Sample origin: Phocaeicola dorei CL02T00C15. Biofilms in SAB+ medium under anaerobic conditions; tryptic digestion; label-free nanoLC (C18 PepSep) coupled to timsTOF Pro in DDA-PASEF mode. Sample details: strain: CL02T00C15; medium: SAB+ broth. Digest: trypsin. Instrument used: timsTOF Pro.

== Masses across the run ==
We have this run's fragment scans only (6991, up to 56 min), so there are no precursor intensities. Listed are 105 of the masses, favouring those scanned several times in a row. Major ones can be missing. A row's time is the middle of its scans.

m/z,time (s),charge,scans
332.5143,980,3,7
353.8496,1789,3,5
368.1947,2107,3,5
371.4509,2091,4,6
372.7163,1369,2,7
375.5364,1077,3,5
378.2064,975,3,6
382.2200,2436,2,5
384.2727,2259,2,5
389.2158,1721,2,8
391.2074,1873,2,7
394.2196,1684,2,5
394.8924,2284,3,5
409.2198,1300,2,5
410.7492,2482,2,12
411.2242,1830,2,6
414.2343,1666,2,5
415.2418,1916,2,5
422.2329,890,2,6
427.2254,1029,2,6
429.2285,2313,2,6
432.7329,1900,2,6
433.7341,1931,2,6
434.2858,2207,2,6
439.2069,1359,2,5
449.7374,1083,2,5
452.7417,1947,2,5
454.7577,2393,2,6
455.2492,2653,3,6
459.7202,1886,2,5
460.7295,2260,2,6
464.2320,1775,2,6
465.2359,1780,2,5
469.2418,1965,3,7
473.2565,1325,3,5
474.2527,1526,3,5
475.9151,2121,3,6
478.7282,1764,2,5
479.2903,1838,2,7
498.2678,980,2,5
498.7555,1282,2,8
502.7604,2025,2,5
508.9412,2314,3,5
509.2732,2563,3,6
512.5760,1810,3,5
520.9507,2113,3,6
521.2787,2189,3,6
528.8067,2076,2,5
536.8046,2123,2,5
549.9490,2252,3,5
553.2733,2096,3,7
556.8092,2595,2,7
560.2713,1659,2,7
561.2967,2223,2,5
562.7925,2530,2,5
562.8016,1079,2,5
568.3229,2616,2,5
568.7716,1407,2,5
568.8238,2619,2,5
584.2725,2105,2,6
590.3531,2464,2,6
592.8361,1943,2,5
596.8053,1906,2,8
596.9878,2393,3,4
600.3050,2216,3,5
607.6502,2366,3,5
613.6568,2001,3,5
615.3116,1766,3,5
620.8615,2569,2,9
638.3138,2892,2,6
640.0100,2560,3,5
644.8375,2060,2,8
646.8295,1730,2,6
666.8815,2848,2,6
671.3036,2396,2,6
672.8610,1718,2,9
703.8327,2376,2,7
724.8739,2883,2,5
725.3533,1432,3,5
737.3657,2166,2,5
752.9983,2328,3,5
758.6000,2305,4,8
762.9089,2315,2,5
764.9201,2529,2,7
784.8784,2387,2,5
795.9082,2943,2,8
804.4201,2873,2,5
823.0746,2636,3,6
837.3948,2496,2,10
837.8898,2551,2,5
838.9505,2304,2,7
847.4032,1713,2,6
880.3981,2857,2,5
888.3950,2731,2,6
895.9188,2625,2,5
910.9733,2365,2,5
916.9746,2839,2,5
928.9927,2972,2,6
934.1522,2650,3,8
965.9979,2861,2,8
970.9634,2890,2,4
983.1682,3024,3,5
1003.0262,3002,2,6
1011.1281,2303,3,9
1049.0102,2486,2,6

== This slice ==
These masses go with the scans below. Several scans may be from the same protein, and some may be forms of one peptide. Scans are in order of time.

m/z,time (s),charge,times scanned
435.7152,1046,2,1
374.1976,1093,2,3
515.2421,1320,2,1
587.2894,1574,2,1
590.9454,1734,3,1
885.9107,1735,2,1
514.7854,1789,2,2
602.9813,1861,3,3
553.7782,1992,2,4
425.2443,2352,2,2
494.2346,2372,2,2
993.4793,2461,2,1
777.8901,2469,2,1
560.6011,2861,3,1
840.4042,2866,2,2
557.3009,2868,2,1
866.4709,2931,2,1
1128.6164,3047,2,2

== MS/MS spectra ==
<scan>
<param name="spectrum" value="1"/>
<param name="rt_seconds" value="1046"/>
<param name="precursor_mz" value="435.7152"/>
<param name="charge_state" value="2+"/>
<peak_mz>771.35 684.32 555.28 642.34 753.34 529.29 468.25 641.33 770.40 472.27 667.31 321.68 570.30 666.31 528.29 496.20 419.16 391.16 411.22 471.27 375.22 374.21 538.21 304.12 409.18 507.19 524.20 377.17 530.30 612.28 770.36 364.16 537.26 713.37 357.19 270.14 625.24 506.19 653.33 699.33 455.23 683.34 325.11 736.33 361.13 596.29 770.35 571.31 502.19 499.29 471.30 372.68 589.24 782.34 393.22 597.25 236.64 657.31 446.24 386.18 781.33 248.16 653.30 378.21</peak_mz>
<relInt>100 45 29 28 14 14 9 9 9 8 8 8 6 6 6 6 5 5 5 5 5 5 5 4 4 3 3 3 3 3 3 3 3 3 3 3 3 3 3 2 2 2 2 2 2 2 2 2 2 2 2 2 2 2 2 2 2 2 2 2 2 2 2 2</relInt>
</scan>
Assigned peaks: 248.16 = y2, 411.22 = y3, 468.25 = y4, 555.28 = y5, 684.32 = y6, 771.35 = y7, 386.18 = y7(2+), 393.22 = y3-H2O, 537.26 = y5-H2O, 666.31 = y6-H2O, 753.34 = y7-H2O, 377.17 = y7-H2O(2+), 304.12 = int SES, 361.13 = int SESG
Call: VSESGYTK - high

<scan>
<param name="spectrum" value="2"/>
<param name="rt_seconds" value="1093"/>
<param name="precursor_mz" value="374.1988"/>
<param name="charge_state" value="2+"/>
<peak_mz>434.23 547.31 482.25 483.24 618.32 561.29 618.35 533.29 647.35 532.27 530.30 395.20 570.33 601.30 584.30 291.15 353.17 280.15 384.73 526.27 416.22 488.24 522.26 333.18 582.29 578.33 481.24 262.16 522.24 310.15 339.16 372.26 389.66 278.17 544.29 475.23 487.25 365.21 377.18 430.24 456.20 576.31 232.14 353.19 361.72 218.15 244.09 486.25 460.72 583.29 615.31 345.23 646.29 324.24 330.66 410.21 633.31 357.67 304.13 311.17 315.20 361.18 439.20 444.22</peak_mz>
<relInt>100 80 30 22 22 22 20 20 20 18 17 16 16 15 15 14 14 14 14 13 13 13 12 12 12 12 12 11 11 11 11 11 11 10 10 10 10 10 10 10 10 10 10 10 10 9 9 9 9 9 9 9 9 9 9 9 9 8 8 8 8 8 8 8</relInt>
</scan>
Assigned peaks: 218.15 = y2, 333.18 = y3, 434.23 = y4, 547.31 = y5, 618.35 = y6, 416.22 = y4-H2O
Call: EALTDAK - fairly high

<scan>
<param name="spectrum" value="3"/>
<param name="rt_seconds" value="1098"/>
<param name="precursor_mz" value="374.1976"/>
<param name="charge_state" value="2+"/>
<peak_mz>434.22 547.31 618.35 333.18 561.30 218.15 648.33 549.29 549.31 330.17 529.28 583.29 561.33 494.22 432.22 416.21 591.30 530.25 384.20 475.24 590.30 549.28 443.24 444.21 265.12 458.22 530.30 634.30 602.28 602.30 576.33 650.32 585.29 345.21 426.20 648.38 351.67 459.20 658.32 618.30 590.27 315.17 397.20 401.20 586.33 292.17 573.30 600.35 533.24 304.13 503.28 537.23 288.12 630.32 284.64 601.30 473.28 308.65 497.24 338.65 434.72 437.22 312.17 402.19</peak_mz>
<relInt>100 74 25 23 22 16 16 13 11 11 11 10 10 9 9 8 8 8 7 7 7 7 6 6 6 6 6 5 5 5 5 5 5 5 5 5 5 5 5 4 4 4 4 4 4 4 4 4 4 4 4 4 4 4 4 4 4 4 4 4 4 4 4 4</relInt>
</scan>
Same precursor as scan 2 and at about the same time. The peaks in common include scan 2's y2, y3, y4, y5 and y6.
Assigned peaks: 218.15 = y2, 333.18 = y3, 434.22 = y4, 547.31 = y5, 618.35 = y6, 530.25 = b5, 315.17 = y3-H2O, 416.21 = y4-H2O, 600.35 = y6-H2O, 288.12 = int TDA, 330.17 = int LTD, 401.20 = int ALTD
Call: EALTDAK - high

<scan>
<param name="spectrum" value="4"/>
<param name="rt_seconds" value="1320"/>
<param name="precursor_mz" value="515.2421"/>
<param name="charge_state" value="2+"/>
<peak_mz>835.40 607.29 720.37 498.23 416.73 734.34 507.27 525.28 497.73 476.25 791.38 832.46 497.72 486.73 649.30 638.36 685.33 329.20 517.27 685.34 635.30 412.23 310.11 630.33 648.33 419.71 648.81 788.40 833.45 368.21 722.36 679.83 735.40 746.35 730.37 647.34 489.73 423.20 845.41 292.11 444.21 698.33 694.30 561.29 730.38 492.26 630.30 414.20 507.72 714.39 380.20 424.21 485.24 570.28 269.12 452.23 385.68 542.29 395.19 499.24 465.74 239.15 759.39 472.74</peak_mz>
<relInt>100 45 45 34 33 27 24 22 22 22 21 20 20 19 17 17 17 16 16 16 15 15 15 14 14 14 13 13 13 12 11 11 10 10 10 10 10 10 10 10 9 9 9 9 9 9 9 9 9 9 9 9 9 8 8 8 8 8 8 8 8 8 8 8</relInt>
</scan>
Assigned peaks: none made
Call: not identified

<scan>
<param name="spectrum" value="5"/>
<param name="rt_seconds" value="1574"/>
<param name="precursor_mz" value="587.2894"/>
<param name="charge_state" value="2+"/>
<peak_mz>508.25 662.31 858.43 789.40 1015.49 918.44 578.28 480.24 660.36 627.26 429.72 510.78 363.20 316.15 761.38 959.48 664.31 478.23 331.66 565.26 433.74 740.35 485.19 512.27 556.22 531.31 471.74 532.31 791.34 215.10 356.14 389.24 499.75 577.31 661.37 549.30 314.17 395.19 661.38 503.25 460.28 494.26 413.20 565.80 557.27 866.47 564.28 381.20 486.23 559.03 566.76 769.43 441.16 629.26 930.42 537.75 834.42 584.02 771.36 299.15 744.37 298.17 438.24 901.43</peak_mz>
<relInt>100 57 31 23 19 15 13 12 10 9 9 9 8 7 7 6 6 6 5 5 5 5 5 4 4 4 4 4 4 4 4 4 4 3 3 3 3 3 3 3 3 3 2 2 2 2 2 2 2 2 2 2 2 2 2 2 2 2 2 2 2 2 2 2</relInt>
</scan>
Assigned peaks: 389.24 = y3, 460.28 = y4, 531.31 = y5, 660.36 = y6, 789.40 = y7, 918.44 = y8, 1015.49 = y9, 508.25 = y9(2+), 578.28 = precursor-H2O(2+), 314.17 = int ALE, 356.14 = int PEE, 485.19 = int PEEE, 556.22 = int PEEEA, 627.26 = int PEEEAA
Call: GTPEEEAALEK - high

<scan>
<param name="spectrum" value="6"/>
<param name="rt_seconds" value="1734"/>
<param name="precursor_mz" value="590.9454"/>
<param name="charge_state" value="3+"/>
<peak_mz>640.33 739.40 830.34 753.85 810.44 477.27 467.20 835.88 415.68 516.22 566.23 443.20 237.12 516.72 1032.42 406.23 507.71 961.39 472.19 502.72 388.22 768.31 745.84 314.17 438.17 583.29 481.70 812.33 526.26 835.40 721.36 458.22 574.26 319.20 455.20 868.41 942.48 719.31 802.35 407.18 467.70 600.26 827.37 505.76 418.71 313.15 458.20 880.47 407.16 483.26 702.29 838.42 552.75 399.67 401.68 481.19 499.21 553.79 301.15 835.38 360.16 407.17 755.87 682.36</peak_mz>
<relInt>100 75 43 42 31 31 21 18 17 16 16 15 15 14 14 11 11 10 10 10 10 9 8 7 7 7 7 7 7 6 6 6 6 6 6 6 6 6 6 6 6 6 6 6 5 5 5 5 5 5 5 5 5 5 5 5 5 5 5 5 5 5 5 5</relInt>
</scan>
Assigned peaks: 319.20 = y3, 406.23 = y4, 477.27 = y5, 640.33 = y6, 739.40 = y7, 810.44 = y8, 753.85 = y15(2+), 835.38 = y16(2+), 516.22 = b5, 702.29 = b7, 830.34 = b8, 415.68 = b8(2+), 961.39 = b9, 481.19 = b9(2+), 1032.42 = b10, 516.72 = b10(2+), 388.22 = y4-H2O, 526.26 = y10-H2O(2+), 812.33 = b8-H2O, 407.16 = b8-NH3(2+), 472.19 = b9-H2O(2+), 507.71 = b10-H2O(2+), 237.12 = a2
Call: TYGGHGEQMAVYASTAK - high

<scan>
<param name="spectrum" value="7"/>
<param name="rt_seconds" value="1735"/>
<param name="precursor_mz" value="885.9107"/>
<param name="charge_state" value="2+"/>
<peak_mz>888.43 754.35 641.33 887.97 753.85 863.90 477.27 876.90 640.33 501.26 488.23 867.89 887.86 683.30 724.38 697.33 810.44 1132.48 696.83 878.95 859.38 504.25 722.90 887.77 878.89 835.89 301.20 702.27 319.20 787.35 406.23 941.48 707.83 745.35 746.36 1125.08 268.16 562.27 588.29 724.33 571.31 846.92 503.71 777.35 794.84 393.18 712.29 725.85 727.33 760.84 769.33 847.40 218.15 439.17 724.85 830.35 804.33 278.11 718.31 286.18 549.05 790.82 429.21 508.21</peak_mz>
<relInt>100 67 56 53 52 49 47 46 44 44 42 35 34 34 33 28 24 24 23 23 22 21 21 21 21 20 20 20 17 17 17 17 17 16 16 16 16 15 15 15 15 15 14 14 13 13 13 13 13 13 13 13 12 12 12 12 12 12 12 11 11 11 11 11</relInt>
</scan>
The same neutral mass as scan 6, in a different charge state and at about the same time. Recurring here: that scan's b8, y3, y4, y5, y6, y8 and y15(2+).
Assigned peaks: 218.15 = y2, 319.20 = y3, 406.23 = y4, 477.27 = y5, 640.33 = y6, 810.44 = y8, 941.48 = y9, 696.83 = y13(2+), 753.85 = y15(2+), 830.35 = b8, 683.30 = b13(2+), 777.35 = b15(2+), 745.35 = y15-NH3(2+), 508.21 = b10-NH3(2+), 718.31 = b14-NH3(2+), 876.90 = precursor-H2O(2+)
Call: TYGGHGEQMAVYASTAK - high

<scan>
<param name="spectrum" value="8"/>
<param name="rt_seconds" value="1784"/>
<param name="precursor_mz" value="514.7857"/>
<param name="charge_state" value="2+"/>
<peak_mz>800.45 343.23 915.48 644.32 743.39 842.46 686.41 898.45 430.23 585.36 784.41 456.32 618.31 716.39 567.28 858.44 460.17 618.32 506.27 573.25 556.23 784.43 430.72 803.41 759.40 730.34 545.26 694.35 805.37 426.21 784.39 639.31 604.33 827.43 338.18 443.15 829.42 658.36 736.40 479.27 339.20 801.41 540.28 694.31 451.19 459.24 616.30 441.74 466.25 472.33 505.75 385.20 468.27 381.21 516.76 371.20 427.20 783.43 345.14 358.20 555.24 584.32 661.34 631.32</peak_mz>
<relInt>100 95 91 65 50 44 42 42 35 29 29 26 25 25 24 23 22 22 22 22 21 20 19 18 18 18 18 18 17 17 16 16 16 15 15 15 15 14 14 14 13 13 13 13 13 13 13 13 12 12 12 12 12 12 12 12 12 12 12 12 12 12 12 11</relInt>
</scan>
Assigned peaks: 343.23 = y3, 456.32 = y4, 585.36 = y5, 686.41 = y6, 800.45 = y7, 915.48 = y8, 573.25 = b5, 783.43 = y7-NH3, 898.45 = y8-NH3, 555.24 = b5-H2O, 556.23 = b5-NH3, 506.27 = precursor-NH3(2+), 345.14 = int NTE, 460.17 = int DNTE
Call: IDNTEIPVK - high

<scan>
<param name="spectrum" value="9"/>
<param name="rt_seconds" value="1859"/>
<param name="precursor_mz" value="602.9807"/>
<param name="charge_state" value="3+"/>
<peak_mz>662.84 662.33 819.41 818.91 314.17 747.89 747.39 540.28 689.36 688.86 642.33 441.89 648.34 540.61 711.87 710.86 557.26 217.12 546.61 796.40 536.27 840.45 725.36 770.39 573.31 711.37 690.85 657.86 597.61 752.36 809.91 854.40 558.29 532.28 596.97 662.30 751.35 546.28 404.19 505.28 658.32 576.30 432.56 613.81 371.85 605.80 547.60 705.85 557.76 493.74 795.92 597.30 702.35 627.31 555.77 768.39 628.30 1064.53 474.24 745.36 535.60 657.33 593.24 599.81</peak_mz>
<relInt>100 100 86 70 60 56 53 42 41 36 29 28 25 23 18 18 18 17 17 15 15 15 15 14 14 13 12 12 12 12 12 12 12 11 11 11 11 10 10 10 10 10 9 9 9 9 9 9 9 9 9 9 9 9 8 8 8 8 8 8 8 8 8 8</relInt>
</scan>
Assigned peaks: none made
Call: unidentified

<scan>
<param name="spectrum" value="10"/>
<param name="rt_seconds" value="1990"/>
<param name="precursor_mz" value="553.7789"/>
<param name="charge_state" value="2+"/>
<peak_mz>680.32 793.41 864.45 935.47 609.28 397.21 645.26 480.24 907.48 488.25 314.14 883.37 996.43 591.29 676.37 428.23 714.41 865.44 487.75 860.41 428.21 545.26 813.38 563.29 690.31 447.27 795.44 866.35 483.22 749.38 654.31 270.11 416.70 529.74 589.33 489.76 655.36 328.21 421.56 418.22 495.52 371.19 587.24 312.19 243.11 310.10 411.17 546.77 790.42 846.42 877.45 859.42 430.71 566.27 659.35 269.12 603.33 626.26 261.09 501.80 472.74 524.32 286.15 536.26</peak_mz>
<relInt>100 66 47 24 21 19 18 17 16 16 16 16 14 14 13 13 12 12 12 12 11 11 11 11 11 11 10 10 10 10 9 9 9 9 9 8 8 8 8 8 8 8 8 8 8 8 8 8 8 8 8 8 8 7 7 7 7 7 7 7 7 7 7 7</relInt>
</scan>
Assigned peaks: 480.24 = y4, 609.28 = y5, 680.32 = y6, 793.41 = y7, 397.21 = y7(2+), 864.45 = y8, 935.47 = y9, 243.11 = b3, 314.14 = b4, 286.15 = a4, 545.26 = precursor-NH3(2+)
Call: GNAAIAEEFGK - high

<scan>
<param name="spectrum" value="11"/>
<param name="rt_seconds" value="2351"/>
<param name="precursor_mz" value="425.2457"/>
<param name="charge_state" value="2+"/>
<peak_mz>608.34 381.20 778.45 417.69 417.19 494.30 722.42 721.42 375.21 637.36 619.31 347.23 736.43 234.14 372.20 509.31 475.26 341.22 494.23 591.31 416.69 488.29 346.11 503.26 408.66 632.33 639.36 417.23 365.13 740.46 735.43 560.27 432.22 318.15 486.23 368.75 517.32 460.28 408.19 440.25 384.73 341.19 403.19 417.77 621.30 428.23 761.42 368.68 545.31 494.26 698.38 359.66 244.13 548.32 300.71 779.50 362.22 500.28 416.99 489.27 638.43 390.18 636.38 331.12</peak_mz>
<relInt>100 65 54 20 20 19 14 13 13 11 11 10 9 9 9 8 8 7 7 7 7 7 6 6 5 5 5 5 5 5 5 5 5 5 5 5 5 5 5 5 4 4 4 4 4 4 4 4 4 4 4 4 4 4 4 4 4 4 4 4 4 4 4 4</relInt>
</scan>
Assigned peaks: 234.14 = y2, 347.23 = y3, 494.30 = y4, 608.34 = y5, 721.42 = y6, 778.45 = y7, 503.26 = b5, 591.31 = y5-NH3, 761.42 = y7-NH3, 486.23 = b5-NH3, 475.26 = a5, 432.22 = int GINF
Call: AGINFLSK - high

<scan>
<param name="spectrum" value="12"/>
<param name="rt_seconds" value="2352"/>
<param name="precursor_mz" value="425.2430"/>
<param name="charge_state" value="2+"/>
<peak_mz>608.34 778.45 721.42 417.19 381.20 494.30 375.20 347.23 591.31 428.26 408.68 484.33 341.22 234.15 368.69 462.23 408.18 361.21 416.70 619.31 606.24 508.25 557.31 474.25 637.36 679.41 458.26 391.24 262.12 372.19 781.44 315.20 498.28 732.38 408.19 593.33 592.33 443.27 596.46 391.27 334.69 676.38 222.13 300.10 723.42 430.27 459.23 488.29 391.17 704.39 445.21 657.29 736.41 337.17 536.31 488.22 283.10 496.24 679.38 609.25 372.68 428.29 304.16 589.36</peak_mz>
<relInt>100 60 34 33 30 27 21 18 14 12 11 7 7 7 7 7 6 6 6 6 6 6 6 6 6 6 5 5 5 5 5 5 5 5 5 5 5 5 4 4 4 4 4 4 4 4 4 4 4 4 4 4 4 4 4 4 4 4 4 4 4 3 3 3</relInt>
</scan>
The same precursor as scan 11 and at about the same time. Recurring here: scan 11's y2, y3, y4, y5, y6 and y7.
Assigned peaks: 234.15 = y2, 347.23 = y3, 494.30 = y4, 608.34 = y5, 721.42 = y6, 361.21 = y6(2+), 778.45 = y7, 591.31 = y5-NH3, 375.20 = int INF, 462.23 = int NFLS, 488.29 = int INFL
Call: AGINFLSK - high

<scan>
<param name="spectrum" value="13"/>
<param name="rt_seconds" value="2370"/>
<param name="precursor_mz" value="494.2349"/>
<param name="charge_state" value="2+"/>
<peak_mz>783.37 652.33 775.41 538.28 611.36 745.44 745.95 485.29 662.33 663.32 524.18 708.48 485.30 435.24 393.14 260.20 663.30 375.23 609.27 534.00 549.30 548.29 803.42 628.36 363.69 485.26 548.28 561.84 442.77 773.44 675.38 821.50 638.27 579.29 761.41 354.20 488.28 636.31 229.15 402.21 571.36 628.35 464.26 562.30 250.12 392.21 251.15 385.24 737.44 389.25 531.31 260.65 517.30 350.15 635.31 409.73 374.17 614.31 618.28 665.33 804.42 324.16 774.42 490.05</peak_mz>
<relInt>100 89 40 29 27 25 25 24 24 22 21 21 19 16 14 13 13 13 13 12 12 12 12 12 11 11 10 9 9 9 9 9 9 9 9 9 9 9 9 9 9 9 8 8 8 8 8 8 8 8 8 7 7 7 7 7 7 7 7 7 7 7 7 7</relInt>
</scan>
Assigned peaks: 260.20 = y2, 375.23 = y3, 538.28 = y4, 652.33 = y5, 783.37 = y6, 635.31 = y5-NH3, 393.14 = int NYD, 524.18 = int MNYD
Call: GFMNYDLK - high

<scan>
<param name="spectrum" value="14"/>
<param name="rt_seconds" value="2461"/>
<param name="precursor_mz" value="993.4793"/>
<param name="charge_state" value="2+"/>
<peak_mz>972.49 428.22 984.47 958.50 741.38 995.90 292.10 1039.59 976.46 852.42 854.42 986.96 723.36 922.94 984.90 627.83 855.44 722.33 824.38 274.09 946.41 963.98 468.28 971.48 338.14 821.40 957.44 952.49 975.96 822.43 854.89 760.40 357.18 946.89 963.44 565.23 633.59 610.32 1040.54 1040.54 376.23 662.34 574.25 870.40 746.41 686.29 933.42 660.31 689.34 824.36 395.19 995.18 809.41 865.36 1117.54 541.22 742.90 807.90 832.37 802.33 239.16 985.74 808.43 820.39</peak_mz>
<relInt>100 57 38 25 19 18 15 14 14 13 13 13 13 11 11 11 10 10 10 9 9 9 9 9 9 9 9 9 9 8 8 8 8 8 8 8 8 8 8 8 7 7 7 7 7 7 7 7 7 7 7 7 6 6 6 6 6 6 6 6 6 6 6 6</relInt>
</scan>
Assigned peaks: none made
Call: unidentified

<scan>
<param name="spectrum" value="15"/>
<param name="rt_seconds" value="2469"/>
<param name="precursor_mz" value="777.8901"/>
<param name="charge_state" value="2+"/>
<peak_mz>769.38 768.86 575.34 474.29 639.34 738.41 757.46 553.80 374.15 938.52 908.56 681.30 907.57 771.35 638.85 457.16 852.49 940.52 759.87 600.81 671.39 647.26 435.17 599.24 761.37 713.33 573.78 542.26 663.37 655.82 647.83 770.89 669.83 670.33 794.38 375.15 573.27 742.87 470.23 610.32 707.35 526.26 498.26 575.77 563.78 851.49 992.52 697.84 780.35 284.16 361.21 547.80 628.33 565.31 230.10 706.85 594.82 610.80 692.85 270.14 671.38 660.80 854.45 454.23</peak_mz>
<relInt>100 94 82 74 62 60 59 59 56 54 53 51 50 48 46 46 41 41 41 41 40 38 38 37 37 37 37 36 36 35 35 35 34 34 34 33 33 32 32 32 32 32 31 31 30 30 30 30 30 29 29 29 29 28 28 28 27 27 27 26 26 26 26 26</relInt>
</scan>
Assigned peaks: 361.21 = y3, 474.29 = y4, 575.34 = y5, 738.41 = y6, 851.49 = y7, 938.52 = y8, 706.85 = y13(2+), 669.83 = y12-NH3(2+), 697.84 = y13-H2O(2+), 599.24 = b7-H2O, 769.38 = precursor-NH3(2+), 670.33 = y12-NH3(2+) iso1, 707.35 = y13(2+) iso1
Call: AAGSNSESLYTLVDK - high

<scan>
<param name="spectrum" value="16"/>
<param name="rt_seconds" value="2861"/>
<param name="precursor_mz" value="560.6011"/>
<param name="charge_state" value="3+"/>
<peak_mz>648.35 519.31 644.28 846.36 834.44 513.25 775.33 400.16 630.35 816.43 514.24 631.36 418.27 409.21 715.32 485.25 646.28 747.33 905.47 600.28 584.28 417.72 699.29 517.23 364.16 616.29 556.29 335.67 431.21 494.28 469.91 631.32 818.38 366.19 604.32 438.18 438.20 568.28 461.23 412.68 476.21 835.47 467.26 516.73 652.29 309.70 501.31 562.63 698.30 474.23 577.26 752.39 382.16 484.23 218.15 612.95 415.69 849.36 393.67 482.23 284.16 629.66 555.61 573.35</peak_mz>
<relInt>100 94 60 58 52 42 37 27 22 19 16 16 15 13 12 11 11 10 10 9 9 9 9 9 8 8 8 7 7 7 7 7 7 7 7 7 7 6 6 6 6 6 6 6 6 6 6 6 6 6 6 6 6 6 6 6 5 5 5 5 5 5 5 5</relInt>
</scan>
Assigned peaks: 218.15 = y2, 418.27 = y4, 519.31 = y5, 648.35 = y6, 834.44 = y7, 417.72 = y7(2+), 905.47 = y8, 584.28 = y10(2+), 400.16 = b3, 513.25 = b4, 644.28 = b5, 775.33 = b6, 846.36 = b7, 516.73 = b8(2+), 501.31 = y5-H2O, 630.35 = y6-H2O, 631.32 = y6-NH3, 816.43 = y7-H2O, 409.21 = y7-NH3(2+), 382.16 = b3-H2O, 485.25 = a4, 616.29 = a5, 747.33 = a6, 431.21 = int ETSI
Call: FDHIMMAWETSIAK - high

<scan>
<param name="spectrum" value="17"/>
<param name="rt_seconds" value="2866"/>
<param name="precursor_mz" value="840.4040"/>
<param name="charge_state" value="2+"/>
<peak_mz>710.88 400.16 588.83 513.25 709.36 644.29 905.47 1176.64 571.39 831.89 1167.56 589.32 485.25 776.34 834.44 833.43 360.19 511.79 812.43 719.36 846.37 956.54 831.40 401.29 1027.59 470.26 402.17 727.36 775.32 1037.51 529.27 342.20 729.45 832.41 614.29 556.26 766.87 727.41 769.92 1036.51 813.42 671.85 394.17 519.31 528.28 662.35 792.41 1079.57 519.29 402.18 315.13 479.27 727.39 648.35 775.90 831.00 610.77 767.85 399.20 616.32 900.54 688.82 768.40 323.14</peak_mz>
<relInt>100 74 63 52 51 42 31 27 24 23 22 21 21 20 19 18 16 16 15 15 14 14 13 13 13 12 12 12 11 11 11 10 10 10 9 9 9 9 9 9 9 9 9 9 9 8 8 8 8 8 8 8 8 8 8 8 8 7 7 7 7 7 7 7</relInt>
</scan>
The same neutral mass as scan 16, at another charge and at about the same time. Shared peaks include scan 16's b4, b5, b6, b7, y5, y6, y7 and y8.
Assigned peaks: 519.31 = y5, 648.35 = y6, 834.44 = y7, 905.47 = y8, 1036.51 = y9, 1167.56 = y10, 709.36 = y12(2+), 766.87 = y13(2+), 400.16 = b3, 513.25 = b4, 644.29 = b5, 775.32 = b6, 846.37 = b7, 485.25 = a4, 831.40 = precursor-H2O(2+), 831.89 = precursor-NH3(2+), 1037.51 = y9 iso1
Call: FDHIMMAWETSIAK - high

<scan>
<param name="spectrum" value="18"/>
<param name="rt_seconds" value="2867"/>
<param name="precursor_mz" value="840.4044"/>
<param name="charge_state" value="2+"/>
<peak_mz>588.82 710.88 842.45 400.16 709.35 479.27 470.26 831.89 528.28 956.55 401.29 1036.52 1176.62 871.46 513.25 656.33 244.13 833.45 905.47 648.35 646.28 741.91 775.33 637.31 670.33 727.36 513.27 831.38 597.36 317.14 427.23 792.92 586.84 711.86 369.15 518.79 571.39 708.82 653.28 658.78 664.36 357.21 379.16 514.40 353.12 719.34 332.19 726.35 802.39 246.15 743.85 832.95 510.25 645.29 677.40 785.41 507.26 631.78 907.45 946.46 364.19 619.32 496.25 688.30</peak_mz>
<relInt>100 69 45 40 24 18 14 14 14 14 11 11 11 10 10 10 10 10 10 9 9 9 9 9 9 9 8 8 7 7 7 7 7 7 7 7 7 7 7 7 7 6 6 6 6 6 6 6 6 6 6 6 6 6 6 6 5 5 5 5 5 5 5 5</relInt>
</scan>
The same precursor as scan 17 and at about the same time. Shared peaks include that scan's b3, b4, b6, y6, y8, y9 and y12(2+).
Assigned peaks: 648.35 = y6, 905.47 = y8, 1036.52 = y9, 709.35 = y12(2+), 400.16 = b3, 513.25 = b4, 775.33 = b6, 631.78 = b10(2+), 510.25 = y9-NH3(2+), 831.38 = precursor-H2O(2+), 831.89 = precursor-NH3(2+)
Call: FDHIMMAWETSIAK - high

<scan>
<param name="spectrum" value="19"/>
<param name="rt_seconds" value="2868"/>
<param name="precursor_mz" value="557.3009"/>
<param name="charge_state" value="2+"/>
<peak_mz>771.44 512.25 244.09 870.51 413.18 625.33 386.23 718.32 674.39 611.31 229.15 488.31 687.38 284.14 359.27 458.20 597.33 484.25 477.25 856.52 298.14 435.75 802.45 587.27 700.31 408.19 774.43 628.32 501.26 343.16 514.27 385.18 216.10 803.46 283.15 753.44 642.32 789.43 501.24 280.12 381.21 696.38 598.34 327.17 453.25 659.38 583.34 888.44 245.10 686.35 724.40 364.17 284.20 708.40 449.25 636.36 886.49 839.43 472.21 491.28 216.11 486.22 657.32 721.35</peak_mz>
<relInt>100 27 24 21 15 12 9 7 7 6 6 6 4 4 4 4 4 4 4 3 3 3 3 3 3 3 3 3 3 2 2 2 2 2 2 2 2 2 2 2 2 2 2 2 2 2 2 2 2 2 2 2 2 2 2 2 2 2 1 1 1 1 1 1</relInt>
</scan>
Assigned peaks: 359.27 = y3, 488.31 = y4, 674.39 = y5, 771.44 = y6, 386.23 = y6(2+), 870.51 = y7, 244.09 = b2, 343.16 = b3, 753.44 = y6-H2O, 491.28 = y8-NH3(2+), 216.10 = a2, 284.14 = int PW, 413.18 = int PWE, 512.25 = int VPWE, 625.33 = int PWEVI
Call: N(+0.98)QVPWEVIK - medium; else NQ(+0.98)VPWEVIK - very low

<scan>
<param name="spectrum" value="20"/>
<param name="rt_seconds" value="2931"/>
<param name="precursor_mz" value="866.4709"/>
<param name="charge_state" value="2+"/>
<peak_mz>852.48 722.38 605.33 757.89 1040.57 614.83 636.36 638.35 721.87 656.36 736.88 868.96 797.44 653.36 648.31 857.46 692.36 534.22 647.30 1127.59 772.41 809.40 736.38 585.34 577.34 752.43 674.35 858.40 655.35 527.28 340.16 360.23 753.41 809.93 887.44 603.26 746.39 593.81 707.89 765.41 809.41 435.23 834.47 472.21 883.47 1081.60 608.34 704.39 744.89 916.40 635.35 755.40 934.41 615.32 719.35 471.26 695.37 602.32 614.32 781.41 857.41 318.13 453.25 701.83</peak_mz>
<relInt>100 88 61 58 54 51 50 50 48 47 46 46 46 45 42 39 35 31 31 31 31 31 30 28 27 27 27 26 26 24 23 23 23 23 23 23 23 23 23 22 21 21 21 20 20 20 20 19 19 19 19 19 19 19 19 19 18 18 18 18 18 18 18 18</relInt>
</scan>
Assigned peaks: 1040.57 = y9, 1127.59 = y10, 781.41 = y14(2+), 605.33 = b6, 692.36 = b7, 797.44 = y7-NH3, 772.41 = y14-H2O(2+), 674.35 = b7-H2O, 857.46 = precursor-H2O(2+)
Call: VASSFISPEQAIQNLK - low

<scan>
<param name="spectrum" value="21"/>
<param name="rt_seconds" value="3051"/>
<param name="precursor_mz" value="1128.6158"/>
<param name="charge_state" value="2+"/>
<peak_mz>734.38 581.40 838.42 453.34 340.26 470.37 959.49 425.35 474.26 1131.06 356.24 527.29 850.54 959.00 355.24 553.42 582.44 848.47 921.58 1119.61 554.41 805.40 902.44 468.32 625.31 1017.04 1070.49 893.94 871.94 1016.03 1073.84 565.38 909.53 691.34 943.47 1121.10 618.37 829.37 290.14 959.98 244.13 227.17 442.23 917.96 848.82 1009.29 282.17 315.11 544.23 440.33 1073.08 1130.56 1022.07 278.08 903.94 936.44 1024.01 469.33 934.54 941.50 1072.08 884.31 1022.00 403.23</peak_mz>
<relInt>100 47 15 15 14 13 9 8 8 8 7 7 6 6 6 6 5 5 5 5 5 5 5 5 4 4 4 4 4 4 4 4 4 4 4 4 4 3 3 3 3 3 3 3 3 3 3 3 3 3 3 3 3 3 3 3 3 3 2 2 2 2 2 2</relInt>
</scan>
Assigned peaks: 290.14 = y2, 403.23 = y3, 474.26 = y4, 734.38 = y6, 838.42 = y16(2+), 902.44 = y17(2+), 959.00 = y18(2+), 1072.08 = y20(2+), 227.17 = b2, 340.26 = b3, 453.34 = b4, 581.40 = b5, 850.54 = b8, 921.58 = b9, 893.94 = y17-NH3(2+), 425.35 = a4, 1119.61 = precursor-H2O(2+), 442.23 = int PATAT, 468.32 = int ILLQ, 959.49 = y18(2+) iso1
Call: LILLQPATATDNSAIPYAIDR - high

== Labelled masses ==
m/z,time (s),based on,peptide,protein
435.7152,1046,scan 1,VSESGYTK,Alkaline phosphatase (A0A076J593)
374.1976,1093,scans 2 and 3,EALTDAK,Malate dehydrogenase (A0A076ITJ0)
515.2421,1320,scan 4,no label,-
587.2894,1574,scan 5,GTPEEEAALEK,Malate dehydrogenase (A0A076ITJ0)
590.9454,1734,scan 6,TYGGHGEQMAVYASTAK,Malate dehydrogenase (A0A076ITJ0)
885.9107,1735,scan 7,TYGGHGEQMAVYASTAK,Malate dehydrogenase (A0A076ITJ0)
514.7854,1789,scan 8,IDNTEIPVK,Alkaline phosphatase (A0A076J593)
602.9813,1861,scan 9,no label,-
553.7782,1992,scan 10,GNAAIAEEFGK,Malate dehydrogenase (A0A076ITJ0)
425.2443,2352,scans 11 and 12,AGINFLSK,Alkaline phosphatase (A0A076J593)
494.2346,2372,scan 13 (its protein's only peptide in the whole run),GFMNYDLK,Membrane protein (A0A076IZG6) (rests on one peptide)
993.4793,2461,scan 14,no label,-
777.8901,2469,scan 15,AAGSNSESLYTLVDK,Alkaline phosphatase (A0A076J593)
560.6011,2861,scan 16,FDHIMMAWETSIAK,Malate dehydrogenase (A0A076ITJ0)
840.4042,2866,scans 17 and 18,FDHIMMAWETSIAK,Malate dehydrogenase (A0A076ITJ0)
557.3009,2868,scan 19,N(+0.98)QVPWEVIK (site uncertain),Alkaline phosphatase (A0A076J593)
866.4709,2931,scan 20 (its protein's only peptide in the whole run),VASSFISPEQAIQNLK (uncertain),"Glycoside hydrolase family 92 protein (A0A5M5ZTY7), if the peptide is right (rests on one peptide)"
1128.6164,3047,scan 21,LILLQPATATDNSAIPYAIDR,Alkaline phosphatase (A0A076J593)

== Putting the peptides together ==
- Scans 1, 8, 11, 12, 15, 19 and 21: 6 peptides of Alkaline phosphatase (CE91St7_17640, A0A076J593). These scans cover residues 177-191, 213-233, 246-253, 337-344, 355-363 and 454-462 of its 472 residues.
- Scans 2, 3, 5, 6, 7, 10, 16, 17 and 18: 5 peptides of Malate dehydrogenase (CE91St7_05590, A0A076ITJ0). These scans cover residues 70-76, 98-108, 176-192, 268-281 and 291-301 of its 333 residues.